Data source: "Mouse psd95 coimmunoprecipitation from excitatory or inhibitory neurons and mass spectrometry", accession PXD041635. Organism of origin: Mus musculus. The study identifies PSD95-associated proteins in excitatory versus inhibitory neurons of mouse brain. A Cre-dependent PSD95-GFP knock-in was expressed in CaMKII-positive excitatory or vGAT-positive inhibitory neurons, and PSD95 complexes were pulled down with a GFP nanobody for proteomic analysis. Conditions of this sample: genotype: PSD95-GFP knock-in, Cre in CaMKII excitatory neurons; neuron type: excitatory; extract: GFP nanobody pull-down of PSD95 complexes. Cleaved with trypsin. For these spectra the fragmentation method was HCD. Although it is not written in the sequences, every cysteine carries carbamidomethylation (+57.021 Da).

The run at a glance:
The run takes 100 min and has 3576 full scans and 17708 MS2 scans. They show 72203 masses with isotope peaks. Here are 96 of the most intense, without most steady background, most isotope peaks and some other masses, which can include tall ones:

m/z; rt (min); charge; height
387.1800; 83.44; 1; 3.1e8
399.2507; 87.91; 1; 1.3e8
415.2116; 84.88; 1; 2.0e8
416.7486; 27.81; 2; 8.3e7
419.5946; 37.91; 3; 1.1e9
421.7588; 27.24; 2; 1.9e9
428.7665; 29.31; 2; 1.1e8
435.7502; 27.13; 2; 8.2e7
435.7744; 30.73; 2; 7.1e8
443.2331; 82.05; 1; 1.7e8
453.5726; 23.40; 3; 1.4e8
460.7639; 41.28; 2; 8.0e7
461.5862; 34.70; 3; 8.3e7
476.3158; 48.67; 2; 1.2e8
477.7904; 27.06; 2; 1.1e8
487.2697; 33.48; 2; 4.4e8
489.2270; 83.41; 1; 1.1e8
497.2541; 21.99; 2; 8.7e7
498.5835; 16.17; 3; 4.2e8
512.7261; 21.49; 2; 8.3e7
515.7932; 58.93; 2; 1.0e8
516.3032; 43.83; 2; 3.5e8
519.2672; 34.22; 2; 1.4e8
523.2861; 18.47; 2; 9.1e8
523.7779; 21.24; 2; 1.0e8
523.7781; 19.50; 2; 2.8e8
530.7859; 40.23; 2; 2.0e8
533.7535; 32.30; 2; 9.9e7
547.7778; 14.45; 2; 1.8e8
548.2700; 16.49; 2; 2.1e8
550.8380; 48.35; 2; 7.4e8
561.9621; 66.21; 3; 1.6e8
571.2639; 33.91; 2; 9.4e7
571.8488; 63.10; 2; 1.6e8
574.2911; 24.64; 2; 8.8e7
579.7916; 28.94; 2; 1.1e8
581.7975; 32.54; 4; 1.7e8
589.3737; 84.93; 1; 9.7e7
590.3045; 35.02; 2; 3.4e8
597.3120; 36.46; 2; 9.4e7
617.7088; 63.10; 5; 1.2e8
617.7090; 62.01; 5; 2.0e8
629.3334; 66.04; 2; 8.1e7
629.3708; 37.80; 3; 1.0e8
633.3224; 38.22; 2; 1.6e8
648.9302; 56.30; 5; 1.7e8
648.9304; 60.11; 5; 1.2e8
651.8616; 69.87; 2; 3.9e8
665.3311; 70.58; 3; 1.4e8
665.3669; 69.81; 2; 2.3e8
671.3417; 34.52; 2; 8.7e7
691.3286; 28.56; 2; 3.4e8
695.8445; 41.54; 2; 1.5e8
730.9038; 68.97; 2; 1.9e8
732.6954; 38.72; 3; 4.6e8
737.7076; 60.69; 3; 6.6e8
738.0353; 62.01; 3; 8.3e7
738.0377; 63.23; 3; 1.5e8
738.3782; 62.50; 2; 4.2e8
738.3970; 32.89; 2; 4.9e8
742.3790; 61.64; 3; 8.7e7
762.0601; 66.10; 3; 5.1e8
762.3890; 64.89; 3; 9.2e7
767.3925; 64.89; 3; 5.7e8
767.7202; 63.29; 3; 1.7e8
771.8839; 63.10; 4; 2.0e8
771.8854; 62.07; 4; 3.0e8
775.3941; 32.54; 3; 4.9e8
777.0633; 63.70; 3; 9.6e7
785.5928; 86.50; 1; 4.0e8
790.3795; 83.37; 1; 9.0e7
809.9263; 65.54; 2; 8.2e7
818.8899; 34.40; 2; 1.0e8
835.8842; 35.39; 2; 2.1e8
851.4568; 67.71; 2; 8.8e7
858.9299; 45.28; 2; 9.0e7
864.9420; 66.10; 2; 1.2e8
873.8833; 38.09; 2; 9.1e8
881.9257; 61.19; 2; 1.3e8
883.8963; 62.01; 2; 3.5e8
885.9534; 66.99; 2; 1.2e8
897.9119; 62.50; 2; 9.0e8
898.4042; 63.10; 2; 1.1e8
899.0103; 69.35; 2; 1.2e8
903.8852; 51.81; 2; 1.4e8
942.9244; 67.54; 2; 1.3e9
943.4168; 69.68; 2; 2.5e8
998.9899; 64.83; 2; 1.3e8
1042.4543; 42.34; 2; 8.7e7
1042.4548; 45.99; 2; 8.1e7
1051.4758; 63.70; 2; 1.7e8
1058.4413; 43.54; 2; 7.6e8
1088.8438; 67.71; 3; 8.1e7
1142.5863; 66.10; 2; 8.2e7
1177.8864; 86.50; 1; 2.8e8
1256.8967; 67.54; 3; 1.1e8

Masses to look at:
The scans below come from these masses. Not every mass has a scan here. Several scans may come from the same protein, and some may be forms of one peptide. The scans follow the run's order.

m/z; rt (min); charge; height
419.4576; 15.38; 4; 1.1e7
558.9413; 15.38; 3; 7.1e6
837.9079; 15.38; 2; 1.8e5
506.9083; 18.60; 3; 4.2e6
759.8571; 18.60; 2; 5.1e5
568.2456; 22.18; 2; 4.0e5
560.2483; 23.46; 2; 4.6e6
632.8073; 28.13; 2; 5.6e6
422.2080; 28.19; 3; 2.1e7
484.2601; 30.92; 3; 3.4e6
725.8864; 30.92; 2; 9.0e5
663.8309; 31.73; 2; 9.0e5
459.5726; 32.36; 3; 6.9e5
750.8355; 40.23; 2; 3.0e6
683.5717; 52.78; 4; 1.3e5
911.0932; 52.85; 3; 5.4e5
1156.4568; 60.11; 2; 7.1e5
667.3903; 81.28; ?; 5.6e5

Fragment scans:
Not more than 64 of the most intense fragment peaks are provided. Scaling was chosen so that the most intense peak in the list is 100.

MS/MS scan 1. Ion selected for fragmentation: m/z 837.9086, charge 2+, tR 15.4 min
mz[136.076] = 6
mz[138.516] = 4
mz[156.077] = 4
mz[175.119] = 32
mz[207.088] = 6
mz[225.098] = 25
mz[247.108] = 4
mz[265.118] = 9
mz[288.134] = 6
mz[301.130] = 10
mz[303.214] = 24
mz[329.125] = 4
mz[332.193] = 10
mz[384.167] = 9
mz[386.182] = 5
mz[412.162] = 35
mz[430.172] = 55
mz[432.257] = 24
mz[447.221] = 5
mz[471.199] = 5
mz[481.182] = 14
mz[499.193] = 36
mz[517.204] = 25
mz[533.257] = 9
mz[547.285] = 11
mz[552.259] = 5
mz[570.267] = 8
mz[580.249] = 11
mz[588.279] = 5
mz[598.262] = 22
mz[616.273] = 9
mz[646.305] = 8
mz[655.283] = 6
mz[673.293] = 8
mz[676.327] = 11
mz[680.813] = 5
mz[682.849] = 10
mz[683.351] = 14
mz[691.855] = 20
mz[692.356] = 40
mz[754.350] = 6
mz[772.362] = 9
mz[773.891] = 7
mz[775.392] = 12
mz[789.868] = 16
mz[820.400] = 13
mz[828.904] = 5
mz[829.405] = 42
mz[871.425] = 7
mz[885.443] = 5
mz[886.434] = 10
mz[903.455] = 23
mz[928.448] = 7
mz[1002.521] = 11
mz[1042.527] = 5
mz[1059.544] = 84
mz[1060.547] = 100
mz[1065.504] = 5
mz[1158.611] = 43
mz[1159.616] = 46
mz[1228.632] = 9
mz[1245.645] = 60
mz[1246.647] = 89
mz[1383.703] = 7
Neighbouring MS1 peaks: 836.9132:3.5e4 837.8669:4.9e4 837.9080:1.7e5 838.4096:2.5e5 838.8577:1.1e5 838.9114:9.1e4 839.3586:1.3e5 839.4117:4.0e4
Putative peptide: EYHSVGVQVEDEKR (99%)
Fragment matches: y9 M+1 at 1060.547, y11 M+1 at 1246.647, y9 at 1059.544, y11 at 1245.645, b3 at 430.172, y10 M+1 at 1159.616, y10 at 1158.611, b4-H2O at 499.193, b3-H2O at 412.162, y1 at 175.119, int(HS) at 225.098, b4 at 517.204, y2 at 303.214, y3 at 432.257, y7 at 903.455, b5-H2O at 598.262, y12(2+) at 691.855, y12-H2O(2+) M+1 at 683.351, y6 at 775.392, y8 at 1002.521, y5 at 676.327, y4 at 547.285, y7-NH3 at 886.434, y12-H2O(2+) at 682.849, int(YH) at 301.130, b5 at 616.273, b7 at 772.362, a2 at 265.118, b6 at 673.293, b7-H2O at 754.350, b6-H2O at 655.283, Imm-Y at 136.076, int(HS-H2O) at 207.088, prec-H2O(2+) at 828.904, a5 at 588.279, y7-H2O at 885.443

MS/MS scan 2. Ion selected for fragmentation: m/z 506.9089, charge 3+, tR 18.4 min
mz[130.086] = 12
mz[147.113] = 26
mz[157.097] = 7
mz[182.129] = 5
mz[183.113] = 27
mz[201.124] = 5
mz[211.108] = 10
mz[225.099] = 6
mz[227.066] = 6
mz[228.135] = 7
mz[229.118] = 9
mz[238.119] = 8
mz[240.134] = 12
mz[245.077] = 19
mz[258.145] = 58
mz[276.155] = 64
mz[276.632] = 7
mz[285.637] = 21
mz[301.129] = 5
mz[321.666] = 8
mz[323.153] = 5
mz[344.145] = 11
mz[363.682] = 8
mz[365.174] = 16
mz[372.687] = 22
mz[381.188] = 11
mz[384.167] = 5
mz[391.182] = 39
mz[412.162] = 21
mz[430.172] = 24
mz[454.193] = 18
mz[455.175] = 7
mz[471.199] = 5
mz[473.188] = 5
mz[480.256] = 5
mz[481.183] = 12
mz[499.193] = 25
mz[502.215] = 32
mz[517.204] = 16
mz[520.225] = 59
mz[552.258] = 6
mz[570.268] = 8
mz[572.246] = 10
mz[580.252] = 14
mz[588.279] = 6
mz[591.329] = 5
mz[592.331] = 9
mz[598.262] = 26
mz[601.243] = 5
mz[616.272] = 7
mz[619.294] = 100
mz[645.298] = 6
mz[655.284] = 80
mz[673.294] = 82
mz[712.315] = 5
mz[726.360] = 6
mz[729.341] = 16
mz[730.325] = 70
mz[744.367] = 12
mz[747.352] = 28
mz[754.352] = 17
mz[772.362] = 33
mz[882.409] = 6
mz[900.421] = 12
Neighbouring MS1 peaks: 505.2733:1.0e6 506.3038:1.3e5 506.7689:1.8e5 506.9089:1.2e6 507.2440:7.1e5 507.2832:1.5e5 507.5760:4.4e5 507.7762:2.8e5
Relative to scan 1, this peptide measures about 156.10 Da lighter. Shared peaks include that scan's b3, b4, b5, b6 and b7. Moved by the same mass: scan 1's y2 to 147.113 (y1 here), y3 to 276.155 (y2 here), y4 to 391.182 (y3 here), y5 to 520.225 (y4 here), y6 to 619.294 (y5 here).
Putative peptide: EYHSVGVQVEDEK (99%)
Fragment matches: y5 at 619.294, b6 at 673.294, b6-H2O at 655.284, y6-NH3 at 730.325, y2 at 276.155, y4 at 520.225, y2-H2O at 258.145, y3 at 391.182, b7 at 772.362, y4-H2O at 502.215, y6 at 747.352, b5-H2O at 598.262, y1 at 147.113, b4-H2O at 499.193, b3 at 430.172, b3-H2O at 412.162, int(ED) at 245.077, b7-H2O at 754.352, y6-H2O at 729.341, y6-H2O(2+) at 365.174, b4 at 517.204, y1-NH3 at 130.086, a7 at 744.367, b8 at 900.421, int(VED) at 344.145, int(HSVG) at 381.188, int(VE-H2O) at 211.108, int(VE) at 229.118, int(VQ) at 228.135, b5 at 616.272, int(VG) at 157.097, int(ED-H2O) at 227.066, a5 at 588.279, b8-H2O at 882.409, int(HS) at 225.099, a6 at 645.298, int(YH) at 301.129, int(VE-CO) at 201.124, int(VEDE) at 473.188

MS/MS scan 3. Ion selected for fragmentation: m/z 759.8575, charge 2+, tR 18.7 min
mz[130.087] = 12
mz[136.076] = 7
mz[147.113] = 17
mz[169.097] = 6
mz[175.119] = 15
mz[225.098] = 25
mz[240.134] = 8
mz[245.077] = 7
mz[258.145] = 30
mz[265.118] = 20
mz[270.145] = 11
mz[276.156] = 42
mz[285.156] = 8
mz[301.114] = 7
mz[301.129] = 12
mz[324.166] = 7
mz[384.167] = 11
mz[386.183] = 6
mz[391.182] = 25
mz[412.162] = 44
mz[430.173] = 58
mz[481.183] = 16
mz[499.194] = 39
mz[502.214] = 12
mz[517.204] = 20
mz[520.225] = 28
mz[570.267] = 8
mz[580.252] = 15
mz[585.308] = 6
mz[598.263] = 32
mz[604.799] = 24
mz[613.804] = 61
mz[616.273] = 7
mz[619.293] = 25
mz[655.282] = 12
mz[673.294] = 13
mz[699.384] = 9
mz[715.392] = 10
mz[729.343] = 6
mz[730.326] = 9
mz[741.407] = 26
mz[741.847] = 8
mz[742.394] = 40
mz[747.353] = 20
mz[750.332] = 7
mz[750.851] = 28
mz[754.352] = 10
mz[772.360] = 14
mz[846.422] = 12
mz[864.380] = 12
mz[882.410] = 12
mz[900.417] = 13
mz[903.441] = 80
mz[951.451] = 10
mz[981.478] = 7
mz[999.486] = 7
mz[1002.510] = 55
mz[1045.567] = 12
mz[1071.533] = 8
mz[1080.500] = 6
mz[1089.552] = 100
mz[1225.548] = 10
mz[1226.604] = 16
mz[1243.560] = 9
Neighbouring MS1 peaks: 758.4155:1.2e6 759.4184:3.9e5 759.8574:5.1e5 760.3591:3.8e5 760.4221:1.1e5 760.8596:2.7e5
Same neutral mass as scan 2, in a different charge state and at about the same time. Shared peaks include scan 2's b7, b8, y1, y2, y3, y4, y5 and y6.
Putative peptide: EYHSVGVQVEDEK (99%)
Fragment matches: y10 at 1089.552, y8 at 903.441, y11(2+) at 613.804, b3 at 430.173, y9 at 1002.510, b3-H2O at 412.162, y2 at 276.156, b4-H2O at 499.194, b5-H2O at 598.263, y2-H2O at 258.145, prec-H2O(2+) at 750.851, y4 at 520.225, int(HS) at 225.098, y5 at 619.293, y3 at 391.182, y11-H2O(2+) at 604.799, a2 at 265.118, b4 at 517.204, y6 at 747.353, y1 at 147.113, y11 at 1226.604, b7 at 772.360, b6 at 673.294, b8 at 900.417, y1-NH3 at 130.087, b6-H2O at 655.282, b8-H2O at 882.410, y4-H2O at 502.214, int(YH) at 301.129, y7 at 846.422, b7-H2O at 754.352, b11-H2O at 1225.548, b11 at 1243.560, y6-NH3 at 730.326, y10-H2O at 1071.533, int(GVQ) at 285.156, b9-H2O at 981.478, int(ED) at 245.077, b5 at 616.273, b9 at 999.486, Imm-Y at 136.076, int(HSV) at 324.166, y6-H2O at 729.343

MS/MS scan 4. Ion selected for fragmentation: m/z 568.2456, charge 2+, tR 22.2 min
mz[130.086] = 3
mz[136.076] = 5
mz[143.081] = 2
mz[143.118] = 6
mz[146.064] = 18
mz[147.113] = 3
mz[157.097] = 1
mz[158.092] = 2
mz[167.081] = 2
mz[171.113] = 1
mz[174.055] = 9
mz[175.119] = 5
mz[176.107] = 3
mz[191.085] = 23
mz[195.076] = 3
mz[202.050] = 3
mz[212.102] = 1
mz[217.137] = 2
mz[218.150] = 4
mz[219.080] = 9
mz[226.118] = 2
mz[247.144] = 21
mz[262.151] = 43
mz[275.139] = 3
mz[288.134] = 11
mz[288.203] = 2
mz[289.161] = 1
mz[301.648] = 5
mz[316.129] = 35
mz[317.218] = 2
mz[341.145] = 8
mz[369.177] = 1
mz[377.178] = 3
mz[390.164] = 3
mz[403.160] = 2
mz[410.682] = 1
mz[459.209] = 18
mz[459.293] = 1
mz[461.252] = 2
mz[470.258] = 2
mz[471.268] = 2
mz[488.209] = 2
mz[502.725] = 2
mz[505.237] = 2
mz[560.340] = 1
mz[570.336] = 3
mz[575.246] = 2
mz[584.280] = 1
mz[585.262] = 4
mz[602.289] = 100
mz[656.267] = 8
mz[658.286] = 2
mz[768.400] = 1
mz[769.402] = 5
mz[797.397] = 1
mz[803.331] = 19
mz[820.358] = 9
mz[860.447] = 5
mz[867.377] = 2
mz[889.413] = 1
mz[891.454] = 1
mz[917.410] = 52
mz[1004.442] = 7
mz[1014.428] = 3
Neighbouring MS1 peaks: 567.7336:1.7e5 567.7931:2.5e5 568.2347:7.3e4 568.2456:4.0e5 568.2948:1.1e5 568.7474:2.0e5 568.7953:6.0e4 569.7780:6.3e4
Putative peptide: MSPW(diox)PQDSR (90%)
Fragment matches: y5 at 602.289, y7 at 917.410, y2 at 262.151, b3 at 316.129, a2 at 191.085, y6-NH3 at 803.331, y7(2+) at 459.209, a3 at 288.134, b2 at 219.080, y6 at 820.358, int(PQD) at 341.145, int(PW(diox)PQD) at 656.267, y8 at 1004.442, y1 at 175.119, y5(2+) at 301.648, y5-NH3 at 585.262, y3 at 377.178, y4 at 505.237, y8(2+) at 502.725, int(PQ) at 226.118, int(SPW(diox)) at 403.160, y4-NH3 at 488.209, y1-NH3 at 158.092, y6(2+) at 410.682, y5-H2O at 584.280

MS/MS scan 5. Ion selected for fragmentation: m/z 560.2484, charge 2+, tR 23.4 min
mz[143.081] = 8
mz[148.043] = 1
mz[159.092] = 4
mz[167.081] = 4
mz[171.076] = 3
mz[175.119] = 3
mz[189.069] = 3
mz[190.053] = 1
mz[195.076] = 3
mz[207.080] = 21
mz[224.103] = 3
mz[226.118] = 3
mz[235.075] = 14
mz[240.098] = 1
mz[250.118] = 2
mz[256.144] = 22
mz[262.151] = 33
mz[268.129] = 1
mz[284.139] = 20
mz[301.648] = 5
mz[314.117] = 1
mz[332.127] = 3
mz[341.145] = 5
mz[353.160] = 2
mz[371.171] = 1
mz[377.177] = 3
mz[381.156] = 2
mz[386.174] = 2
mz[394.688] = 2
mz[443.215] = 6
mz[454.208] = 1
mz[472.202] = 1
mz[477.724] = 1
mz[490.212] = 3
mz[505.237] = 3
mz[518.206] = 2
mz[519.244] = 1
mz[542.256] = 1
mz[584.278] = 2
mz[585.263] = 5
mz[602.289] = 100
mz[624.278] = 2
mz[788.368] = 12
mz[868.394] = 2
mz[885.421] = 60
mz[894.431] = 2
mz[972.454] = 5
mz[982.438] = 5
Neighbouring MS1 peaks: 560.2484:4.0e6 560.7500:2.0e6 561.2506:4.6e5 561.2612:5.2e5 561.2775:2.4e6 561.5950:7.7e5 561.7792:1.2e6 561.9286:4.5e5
Compared with scan 4, the neutral mass is about 15.99 Da lighter. Recurring here: that scan's y1, y2, y3, y4, y5 and y5(2+).
Putative peptide: M(ox)SPWPQDSR (99%)
Fragment matches: y5 at 602.289, y7 at 885.421, y2 at 262.151, int(PW-CO) at 256.144, a2 at 207.080, int(PW) at 284.139, b2 at 235.075, y6 at 788.368, y7(2+) at 443.215, y5(2+) at 301.648, int(PQD) at 341.145, y5-NH3 at 585.263, y8 at 972.454, Imm-W at 159.092, b2-CH4SO at 171.076, a4 at 490.212, y1 at 175.119, int(PQ) at 226.118, y4 at 505.237, b3 at 332.127, y3 at 377.177, b4 at 518.206, y6(2+) at 394.688, int(SPW-H2O) at 353.160, int(PWPQD) at 624.278, y5-H2O at 584.278, y7-NH3 at 868.394, y6-NH3(2+) at 386.174, b3-CH4SO at 268.129, y8-H2O(2+) at 477.724, b4-CH4SO at 454.208, int(SPW) at 371.171, b3-H2O at 314.117

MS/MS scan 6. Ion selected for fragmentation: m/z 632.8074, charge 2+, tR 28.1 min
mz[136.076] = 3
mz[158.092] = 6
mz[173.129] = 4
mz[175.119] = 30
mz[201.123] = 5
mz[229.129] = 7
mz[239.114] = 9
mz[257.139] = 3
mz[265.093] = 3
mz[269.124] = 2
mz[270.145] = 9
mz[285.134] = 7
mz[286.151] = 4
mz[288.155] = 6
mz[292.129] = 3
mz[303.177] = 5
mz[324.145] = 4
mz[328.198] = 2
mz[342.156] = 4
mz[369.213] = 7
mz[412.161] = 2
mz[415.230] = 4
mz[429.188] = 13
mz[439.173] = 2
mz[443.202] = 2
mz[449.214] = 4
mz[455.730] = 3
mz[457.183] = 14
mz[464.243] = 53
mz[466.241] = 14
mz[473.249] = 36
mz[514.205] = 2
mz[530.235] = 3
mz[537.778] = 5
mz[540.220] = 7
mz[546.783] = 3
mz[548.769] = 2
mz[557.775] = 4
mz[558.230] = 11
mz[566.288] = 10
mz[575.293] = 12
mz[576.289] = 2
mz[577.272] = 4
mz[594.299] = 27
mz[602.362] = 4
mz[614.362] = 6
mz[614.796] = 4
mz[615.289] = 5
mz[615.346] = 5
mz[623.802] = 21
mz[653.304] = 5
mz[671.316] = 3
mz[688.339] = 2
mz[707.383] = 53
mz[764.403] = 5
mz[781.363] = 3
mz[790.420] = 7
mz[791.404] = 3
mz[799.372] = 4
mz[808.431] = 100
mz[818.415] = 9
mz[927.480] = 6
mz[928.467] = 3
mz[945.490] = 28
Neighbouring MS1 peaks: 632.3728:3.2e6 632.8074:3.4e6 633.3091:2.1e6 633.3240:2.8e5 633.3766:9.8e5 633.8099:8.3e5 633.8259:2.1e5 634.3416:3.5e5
Putative peptide: DGFHTLQYQR (99%)
Fragment matches: y6 at 808.431, y5 at 707.383, y7-H2O(2+) at 464.243, y7(2+) at 473.249, y1 at 175.119, y7 at 945.490, y4 at 594.299, prec-H2O(2+) at 623.802, b4 at 457.183, y3 at 466.241, a4 at 429.188, y9(2+) at 575.293, b5 at 558.230, y9-H2O(2+) at 566.288, int(HT) at 239.114, int(FH) at 285.134, b5-H2O at 540.220, y6-H2O at 790.420, y7-H2O at 927.480, y1-NH3 at 158.092, b6-H2O at 653.304, y8-H2O(2+) at 537.778, y2 at 303.177, b7 at 799.372, y2-NH3 at 286.151, int(GFH) at 342.156, y3-NH3 at 449.214, y4-NH3 at 577.272, y6-NH3 at 791.404, b6 at 671.316, Imm-Y at 136.076, b7-H2O at 781.363, a5 at 530.235, y7-NH3 at 928.467, int(FH-CO) at 257.139, a3 at 292.129, y8(2+) at 546.783, b4-H2O at 439.173, y4-H2O at 576.289, int(GFHT) at 443.202

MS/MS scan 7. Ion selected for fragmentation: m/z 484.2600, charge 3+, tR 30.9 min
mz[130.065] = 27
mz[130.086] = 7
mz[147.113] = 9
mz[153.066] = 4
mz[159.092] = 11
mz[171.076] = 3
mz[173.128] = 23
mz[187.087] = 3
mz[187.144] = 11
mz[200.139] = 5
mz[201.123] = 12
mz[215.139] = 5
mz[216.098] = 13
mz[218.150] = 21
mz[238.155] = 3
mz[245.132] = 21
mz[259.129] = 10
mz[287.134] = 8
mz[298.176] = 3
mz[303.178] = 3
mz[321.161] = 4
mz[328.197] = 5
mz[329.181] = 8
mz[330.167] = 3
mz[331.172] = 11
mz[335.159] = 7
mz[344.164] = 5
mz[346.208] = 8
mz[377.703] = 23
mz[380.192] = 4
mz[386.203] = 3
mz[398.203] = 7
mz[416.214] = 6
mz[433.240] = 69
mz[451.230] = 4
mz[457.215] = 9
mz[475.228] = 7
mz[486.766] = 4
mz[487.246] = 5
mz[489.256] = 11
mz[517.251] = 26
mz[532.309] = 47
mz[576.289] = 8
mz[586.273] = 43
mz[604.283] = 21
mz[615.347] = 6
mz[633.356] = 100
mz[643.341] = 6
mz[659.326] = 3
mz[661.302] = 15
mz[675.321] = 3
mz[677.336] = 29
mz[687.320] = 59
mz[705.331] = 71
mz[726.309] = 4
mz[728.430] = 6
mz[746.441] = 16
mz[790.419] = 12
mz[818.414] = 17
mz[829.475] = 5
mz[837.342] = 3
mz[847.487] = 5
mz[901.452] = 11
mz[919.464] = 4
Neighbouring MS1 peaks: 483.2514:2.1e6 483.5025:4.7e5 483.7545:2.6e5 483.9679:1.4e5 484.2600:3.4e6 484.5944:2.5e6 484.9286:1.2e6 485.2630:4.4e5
Putative peptide: RSSWSTLTVSQAK (99%)
Fragment matches: y6 at 633.356, b6 at 705.331, y4 at 433.240, b6-H2O at 687.320, y5 at 532.309, b5-H2O at 586.273, a6 at 677.336, b4 at 517.251, y2 at 218.150, b5 at 604.283, b7 at 818.414, y7 at 746.441, int(SQ) at 216.098, a7 at 790.419, y2-NH3 at 201.123, b8-H2O at 901.452, Imm-W at 159.092, a4 at 489.256, b3 at 331.172, int(TL-CO) at 187.144, b4(2+) at 259.129, y1 at 147.113, y3-NH3 at 329.181, y3 at 346.208, a5 at 576.289, int(SQA) at 287.134, y1-NH3 at 130.086, y7-H2O at 728.430, y6-H2O at 615.347, y4-NH3 at 416.214, y3-H2O at 328.197, y2-H2O at 200.139, y8-H2O at 829.475, int(TL) at 215.139, b6-H2O(2+) at 344.164, y8 at 847.487, b8-H2O(2+) at 451.230, b8 at 919.464, int(VSQA) at 386.203, a3 at 303.178

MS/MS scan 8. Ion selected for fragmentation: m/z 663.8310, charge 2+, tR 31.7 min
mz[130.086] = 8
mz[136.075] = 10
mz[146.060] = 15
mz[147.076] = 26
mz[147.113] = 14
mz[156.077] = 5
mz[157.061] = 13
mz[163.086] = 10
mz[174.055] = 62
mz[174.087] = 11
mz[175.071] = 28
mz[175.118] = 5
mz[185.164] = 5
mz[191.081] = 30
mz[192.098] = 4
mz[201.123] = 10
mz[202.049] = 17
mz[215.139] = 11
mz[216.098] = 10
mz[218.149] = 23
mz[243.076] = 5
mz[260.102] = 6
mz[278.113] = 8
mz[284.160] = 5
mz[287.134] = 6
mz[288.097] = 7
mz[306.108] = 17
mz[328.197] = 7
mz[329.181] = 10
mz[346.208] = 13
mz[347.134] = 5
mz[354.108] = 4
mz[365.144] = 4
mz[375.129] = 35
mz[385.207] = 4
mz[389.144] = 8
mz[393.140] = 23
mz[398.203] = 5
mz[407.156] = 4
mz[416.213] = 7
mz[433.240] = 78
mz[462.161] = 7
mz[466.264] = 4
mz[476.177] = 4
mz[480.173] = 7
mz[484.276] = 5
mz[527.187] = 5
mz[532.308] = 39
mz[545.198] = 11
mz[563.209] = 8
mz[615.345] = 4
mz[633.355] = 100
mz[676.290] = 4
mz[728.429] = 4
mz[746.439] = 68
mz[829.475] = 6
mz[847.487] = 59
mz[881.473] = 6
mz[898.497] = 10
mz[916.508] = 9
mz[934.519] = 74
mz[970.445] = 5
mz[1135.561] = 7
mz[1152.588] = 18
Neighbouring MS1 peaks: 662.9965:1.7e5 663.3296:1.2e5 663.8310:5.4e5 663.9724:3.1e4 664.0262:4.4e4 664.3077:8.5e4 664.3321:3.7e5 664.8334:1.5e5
Against scan 7, the neutral mass is about 124.11 Da lighter. Shared peaks include scan 7's y1, y2, y3, y4, y5, y6, y7 and y8. Shifted by that mass: that scan's b4 to 393.140 (b3 here), b5 to 480.173 (b4 here).
Putative peptide: SSW(diox)STLTVSQAK (90%)
Fragment matches: y6 at 633.355, y4 at 433.240, y9 at 934.519, y7 at 746.439, y8 at 847.487, y5 at 532.308, b3-H2O at 375.129, b2 at 175.071, a2 at 147.076, y2 at 218.149, b3 at 393.140, y10 at 1152.588, int(SW(diox)) at 306.108, y1 at 147.113, y3 at 346.208, b2-H2O at 157.061, int(TL) at 215.139, y3-NH3 at 329.181, int(SQ) at 216.098, y2-NH3 at 201.123, y9-H2O at 916.508, int(W(diox)ST-H2O) at 389.144, int(SW(diox)-CO) at 278.113, b5-H2O at 563.209, y1-NH3 at 130.086, b4-H2O at 462.161, int(SW(diox)-H2O) at 288.097, y3-H2O at 328.197, b4 at 480.173, y10-NH3 at 1135.561, y4-NH3 at 416.213, int(SQA) at 287.134, y8-H2O at 829.475, int(W(diox)ST) at 407.156, y6-H2O at 615.345, y7-H2O at 728.429, b6-H2O at 676.290, a3 at 365.144

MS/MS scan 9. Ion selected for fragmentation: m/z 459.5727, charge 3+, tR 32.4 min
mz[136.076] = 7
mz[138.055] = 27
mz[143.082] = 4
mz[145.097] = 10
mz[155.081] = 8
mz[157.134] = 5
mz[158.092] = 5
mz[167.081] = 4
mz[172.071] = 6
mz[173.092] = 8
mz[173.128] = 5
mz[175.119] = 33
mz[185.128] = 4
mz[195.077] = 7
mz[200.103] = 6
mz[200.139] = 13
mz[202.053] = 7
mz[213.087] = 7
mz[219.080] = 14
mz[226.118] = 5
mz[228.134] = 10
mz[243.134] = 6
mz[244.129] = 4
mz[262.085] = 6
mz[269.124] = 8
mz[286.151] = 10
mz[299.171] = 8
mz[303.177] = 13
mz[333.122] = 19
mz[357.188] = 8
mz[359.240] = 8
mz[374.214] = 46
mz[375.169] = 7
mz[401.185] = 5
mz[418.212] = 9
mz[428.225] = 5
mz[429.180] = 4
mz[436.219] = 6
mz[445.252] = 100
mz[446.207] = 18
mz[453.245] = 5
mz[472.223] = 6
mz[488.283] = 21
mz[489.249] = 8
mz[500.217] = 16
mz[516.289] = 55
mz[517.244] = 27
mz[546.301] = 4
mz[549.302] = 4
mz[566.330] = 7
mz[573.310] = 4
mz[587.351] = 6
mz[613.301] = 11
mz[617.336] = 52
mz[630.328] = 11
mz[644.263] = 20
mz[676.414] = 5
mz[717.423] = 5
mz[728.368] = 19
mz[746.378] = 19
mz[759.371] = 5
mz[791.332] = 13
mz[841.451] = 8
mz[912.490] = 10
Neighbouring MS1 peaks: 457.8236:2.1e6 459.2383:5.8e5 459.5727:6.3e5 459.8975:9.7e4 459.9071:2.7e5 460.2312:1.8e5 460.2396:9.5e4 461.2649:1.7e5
Putative peptide: AM(ox)NLALETAAAQR with an M+1 precursor (99%)
Fragment matches: y4 at 445.252, y5 at 516.289, y6 at 617.336, y3 at 374.214, y1 at 175.119, b5 at 517.244, b3 at 333.122, y7-H2O at 728.368, y7 at 746.378, b4 at 446.207, b5-NH3 at 500.217, b2 at 219.080, int(NL-CO) at 200.139, y2 at 303.177, b6 at 630.328, b6-NH3 at 613.301, y2-NH3 at 286.151, y9-H2O at 912.490, int(TA-CO) at 145.097, int(NL) at 228.134, a4 at 418.212, b3-CH4SO at 269.124, int(TA) at 173.092, y8-H2O at 841.451, int(NLA) at 299.171, b2-CH4SO at 155.081, a5 at 489.249, y3-NH3 at 357.188, b6-CH4SO at 566.330, int(M(ox)NL) at 375.169, int(M(ox)N) at 262.085, int(LE) at 243.134, int(AQ) at 200.103, b5-CH4SO at 453.245, b7 at 759.371, y4-NH3 at 428.225, int(LA-CO) at 157.134, int(TAA-H2O) at 226.118, y1-NH3 at 158.092, int(AA) at 143.082, b4-NH3 at 429.180, int(TAA) at 244.129, int(LA) at 185.128

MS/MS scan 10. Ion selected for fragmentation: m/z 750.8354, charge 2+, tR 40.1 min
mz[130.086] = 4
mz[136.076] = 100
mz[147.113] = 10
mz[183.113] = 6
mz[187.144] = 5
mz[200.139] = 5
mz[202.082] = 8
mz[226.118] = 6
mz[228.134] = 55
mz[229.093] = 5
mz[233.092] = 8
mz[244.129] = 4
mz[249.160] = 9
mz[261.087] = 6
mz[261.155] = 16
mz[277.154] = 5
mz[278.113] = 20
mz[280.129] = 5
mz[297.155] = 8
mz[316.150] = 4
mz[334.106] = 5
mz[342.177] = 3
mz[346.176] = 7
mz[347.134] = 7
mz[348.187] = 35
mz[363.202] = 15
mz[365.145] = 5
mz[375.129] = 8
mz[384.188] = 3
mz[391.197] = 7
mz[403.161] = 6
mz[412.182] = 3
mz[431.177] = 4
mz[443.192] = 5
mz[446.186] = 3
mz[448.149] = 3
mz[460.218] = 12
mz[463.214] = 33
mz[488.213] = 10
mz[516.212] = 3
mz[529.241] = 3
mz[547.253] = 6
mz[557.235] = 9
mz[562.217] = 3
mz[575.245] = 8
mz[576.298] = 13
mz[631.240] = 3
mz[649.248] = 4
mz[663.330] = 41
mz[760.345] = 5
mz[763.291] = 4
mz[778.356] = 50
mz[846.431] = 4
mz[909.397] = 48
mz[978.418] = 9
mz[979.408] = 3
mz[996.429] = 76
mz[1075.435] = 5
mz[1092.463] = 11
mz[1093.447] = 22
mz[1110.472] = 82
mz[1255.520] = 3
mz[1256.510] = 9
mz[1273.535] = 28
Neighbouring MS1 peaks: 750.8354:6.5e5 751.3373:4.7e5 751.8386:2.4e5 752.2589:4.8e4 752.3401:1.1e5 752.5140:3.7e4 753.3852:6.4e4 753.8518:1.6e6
Putative peptide: GGLYNSMDSLDSNK (99%)
Fragment matches: Imm-Y at 136.076, y10 at 1110.472, y9 at 996.429, b3 at 228.134, y7 at 778.356, y8 at 909.397, y6 at 663.330, y3 at 348.187, y4 at 463.214, y11 at 1273.535, y10-NH3 at 1093.447, int(YN) at 278.113, y2 at 261.155, a4 at 363.202, y5 at 576.298, y10-H2O at 1092.463, y1 at 147.113, b5-NH3 at 488.213, y9-H2O at 978.418, int(LY-CO) at 249.160, y11-NH3 at 1256.510, int(NS) at 202.082, b6-NH3 at 575.245, int(YNS-H2O) at 347.134, b4 at 391.197, a3 at 200.139, int(YNS) at 365.145, int(SMD) at 334.106, y7-H2O at 760.345, int(LY) at 277.154, y2-NH3 at 244.129, int(DSLD) at 431.177, int(DSL) at 316.150, y1-NH3 at 130.086, int(NSMD) at 448.149, y9-NH3 at 979.408, y11-H2O at 1255.520, y4-NH3 at 446.186

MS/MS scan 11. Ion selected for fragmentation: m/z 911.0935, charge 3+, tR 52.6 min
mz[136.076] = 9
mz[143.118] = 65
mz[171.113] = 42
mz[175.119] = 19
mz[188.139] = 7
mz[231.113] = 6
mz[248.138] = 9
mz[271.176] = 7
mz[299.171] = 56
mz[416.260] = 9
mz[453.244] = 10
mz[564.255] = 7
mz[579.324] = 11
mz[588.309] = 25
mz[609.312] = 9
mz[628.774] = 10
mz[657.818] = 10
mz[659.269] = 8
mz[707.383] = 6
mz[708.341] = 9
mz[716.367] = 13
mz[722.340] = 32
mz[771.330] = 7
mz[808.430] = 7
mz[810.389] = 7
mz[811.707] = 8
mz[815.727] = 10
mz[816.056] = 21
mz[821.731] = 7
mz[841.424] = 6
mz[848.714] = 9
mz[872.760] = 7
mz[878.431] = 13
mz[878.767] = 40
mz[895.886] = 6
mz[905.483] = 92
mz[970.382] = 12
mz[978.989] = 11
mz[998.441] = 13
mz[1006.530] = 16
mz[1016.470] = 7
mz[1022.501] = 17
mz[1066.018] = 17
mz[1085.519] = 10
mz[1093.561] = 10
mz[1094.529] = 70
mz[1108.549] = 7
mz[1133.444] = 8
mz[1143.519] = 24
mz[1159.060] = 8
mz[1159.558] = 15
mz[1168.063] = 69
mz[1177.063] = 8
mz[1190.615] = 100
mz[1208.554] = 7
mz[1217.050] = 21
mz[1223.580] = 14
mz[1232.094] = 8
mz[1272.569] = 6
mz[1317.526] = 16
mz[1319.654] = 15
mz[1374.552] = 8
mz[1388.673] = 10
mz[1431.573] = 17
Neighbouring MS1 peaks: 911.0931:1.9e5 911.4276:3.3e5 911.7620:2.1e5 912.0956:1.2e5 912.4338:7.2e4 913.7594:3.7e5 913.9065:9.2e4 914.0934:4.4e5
Putative peptide: GLQFGSSFQRHS(ph)EPSTPTQYGALR (98%)
Fragment matches: y11 at 1190.615, y8 at 905.483, y20-H3PO4(2+) at 1094.529, y21-H3PO4(2+) at 1168.063, a2 at 143.118, b3 at 299.171, b2 at 171.113, prec-H3PO4(3+) M+1 at 878.767, b13-H3PO4(2+) at 722.340, y20(2+) at 1143.519, y21(2+) at 1217.050, y1 at 175.119, y19-H3PO4(2+) at 1066.018, y18-H3PO4(2+) at 1022.501, y9 at 1006.530, y12 at 1319.654, prec-H3PO4(3+) at 878.431, y5 at 579.324, y17-H3PO4(2+) at 978.989, y10 at 1093.561, b12-H3PO4(2+) at 657.818, y8(2+) at 453.244, y13-H3PO4 at 1388.673, Imm-Y at 136.076, y4 at 416.260, y22-H3PO4(2+) at 1232.094, y21(3+) at 811.707, b10 at 1108.549, b13(2+) at 771.330, a3 at 271.176, y7 at 808.430, y6 at 707.383, y22-NH3(2+) at 1272.569, y15-H3PO4(2+) at 841.424

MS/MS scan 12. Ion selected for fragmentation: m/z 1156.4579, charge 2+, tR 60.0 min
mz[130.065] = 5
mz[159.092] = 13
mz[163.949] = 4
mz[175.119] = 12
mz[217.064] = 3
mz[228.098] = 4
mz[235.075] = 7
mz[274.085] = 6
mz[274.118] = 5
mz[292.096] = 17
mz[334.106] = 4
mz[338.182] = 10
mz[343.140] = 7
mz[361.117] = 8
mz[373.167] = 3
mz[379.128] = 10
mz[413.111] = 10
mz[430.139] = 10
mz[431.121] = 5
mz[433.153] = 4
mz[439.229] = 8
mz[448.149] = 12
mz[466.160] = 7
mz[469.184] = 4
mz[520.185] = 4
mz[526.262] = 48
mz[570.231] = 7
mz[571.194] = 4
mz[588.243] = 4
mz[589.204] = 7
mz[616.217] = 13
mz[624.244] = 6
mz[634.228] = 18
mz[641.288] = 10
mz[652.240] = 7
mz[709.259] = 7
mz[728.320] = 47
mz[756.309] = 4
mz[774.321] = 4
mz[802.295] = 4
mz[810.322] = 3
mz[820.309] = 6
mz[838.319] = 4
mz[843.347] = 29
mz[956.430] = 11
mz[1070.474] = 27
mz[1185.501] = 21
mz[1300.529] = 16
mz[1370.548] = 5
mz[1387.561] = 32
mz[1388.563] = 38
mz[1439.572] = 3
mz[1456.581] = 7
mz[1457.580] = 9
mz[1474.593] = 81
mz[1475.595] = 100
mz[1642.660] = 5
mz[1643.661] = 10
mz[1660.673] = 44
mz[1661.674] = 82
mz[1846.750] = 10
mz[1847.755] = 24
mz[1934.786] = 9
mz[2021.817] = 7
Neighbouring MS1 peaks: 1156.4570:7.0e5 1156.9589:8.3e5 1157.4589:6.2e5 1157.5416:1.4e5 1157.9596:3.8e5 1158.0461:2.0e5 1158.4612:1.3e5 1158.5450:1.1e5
Putative peptide: SGM(ox)SSWWSSDDNLDSDSTYR (99%)
Fragment matches: y13 M+1 at 1475.595, y14 M+1 at 1661.674, y13 at 1474.593, y4 at 526.262, y6 at 728.320, y14 at 1660.673, y12 M+1 at 1388.563, y12 at 1387.561, y7 at 843.347, y9 at 1070.474, y10 at 1185.501, b6-H2O at 634.228, b3 at 292.096, y11 at 1300.529, Imm-W at 159.092, y1 at 175.119, b5-H2O at 448.149, y8 at 956.430, y15 at 1846.750, y5 at 641.288, b4 at 379.128, y2 at 338.182, y14-H2O M+1 at 1643.661, y13-H2O M+1 at 1457.580, y3 at 439.229, b4-H2O at 361.117, b5 at 466.160, int(M(ox)S) at 235.075, y13-H2O at 1456.581, b6 at 652.240, a6 at 624.244, b3-H2O at 274.085, b7-H2O at 820.309, y14-H2O at 1642.660, int(SW) at 274.118, b6-CH4SO at 588.243, b7 at 838.319, b7-CH4SO at 774.321, b3-CH4SO at 228.098, int(WW) at 373.167, int(M(ox)S-H2O) at 217.064, a7 at 810.322

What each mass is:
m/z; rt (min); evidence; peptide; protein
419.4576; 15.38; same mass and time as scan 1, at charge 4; EYHSVGVQVEDEKR; Dlgap2
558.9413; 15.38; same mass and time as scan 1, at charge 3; EYHSVGVQVEDEKR; Dlgap2
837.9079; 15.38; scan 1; EYHSVGVQVEDEKR; Dlgap2
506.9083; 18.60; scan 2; EYHSVGVQVEDEK; Dlgap2
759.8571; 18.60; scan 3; EYHSVGVQVEDEK; Dlgap2
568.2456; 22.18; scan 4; MSPW(diox)PQDSR; Dlgap2
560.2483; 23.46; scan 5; M(ox)SPWPQDSR; Dlgap2
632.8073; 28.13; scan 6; DGFHTLQYQR; Dlgap2
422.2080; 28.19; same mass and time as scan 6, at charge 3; DGFHTLQYQR; Dlgap2
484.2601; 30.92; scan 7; RSSWSTLTVSQAK; Dlgap2
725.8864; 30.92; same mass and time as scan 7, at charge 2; RSSWSTLTVSQAK; Dlgap2
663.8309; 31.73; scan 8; SSW(diox)STLTVSQAK; Dlgap2
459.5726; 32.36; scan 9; AM(ox)NLALETAAAQR with an M+1 precursor; Dlgap2
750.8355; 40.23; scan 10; GGLYNSMDSLDSNK; Dlgap2
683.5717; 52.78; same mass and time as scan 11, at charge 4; GLQFGSSFQRHS(ph)EPSTPTQYGALR; Dlgap2
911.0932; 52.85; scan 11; GLQFGSSFQRHS(ph)EPSTPTQYGALR; Dlgap2
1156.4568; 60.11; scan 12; SGM(ox)SSWWSSDDNLDSDSTYR; Dlgap2
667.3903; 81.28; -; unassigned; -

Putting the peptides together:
- Scans 1, 2, 3, 4, 5, 6, 7, 8, 9, 10, 11 and 12: 10 peptides of Disks large-associated protein 2 (Dlgap2, Q8BJ42). These scans cover residues 208-217, 294-313, 371-383, 653-688, 754-767 and 800-823 of its 1059 residues.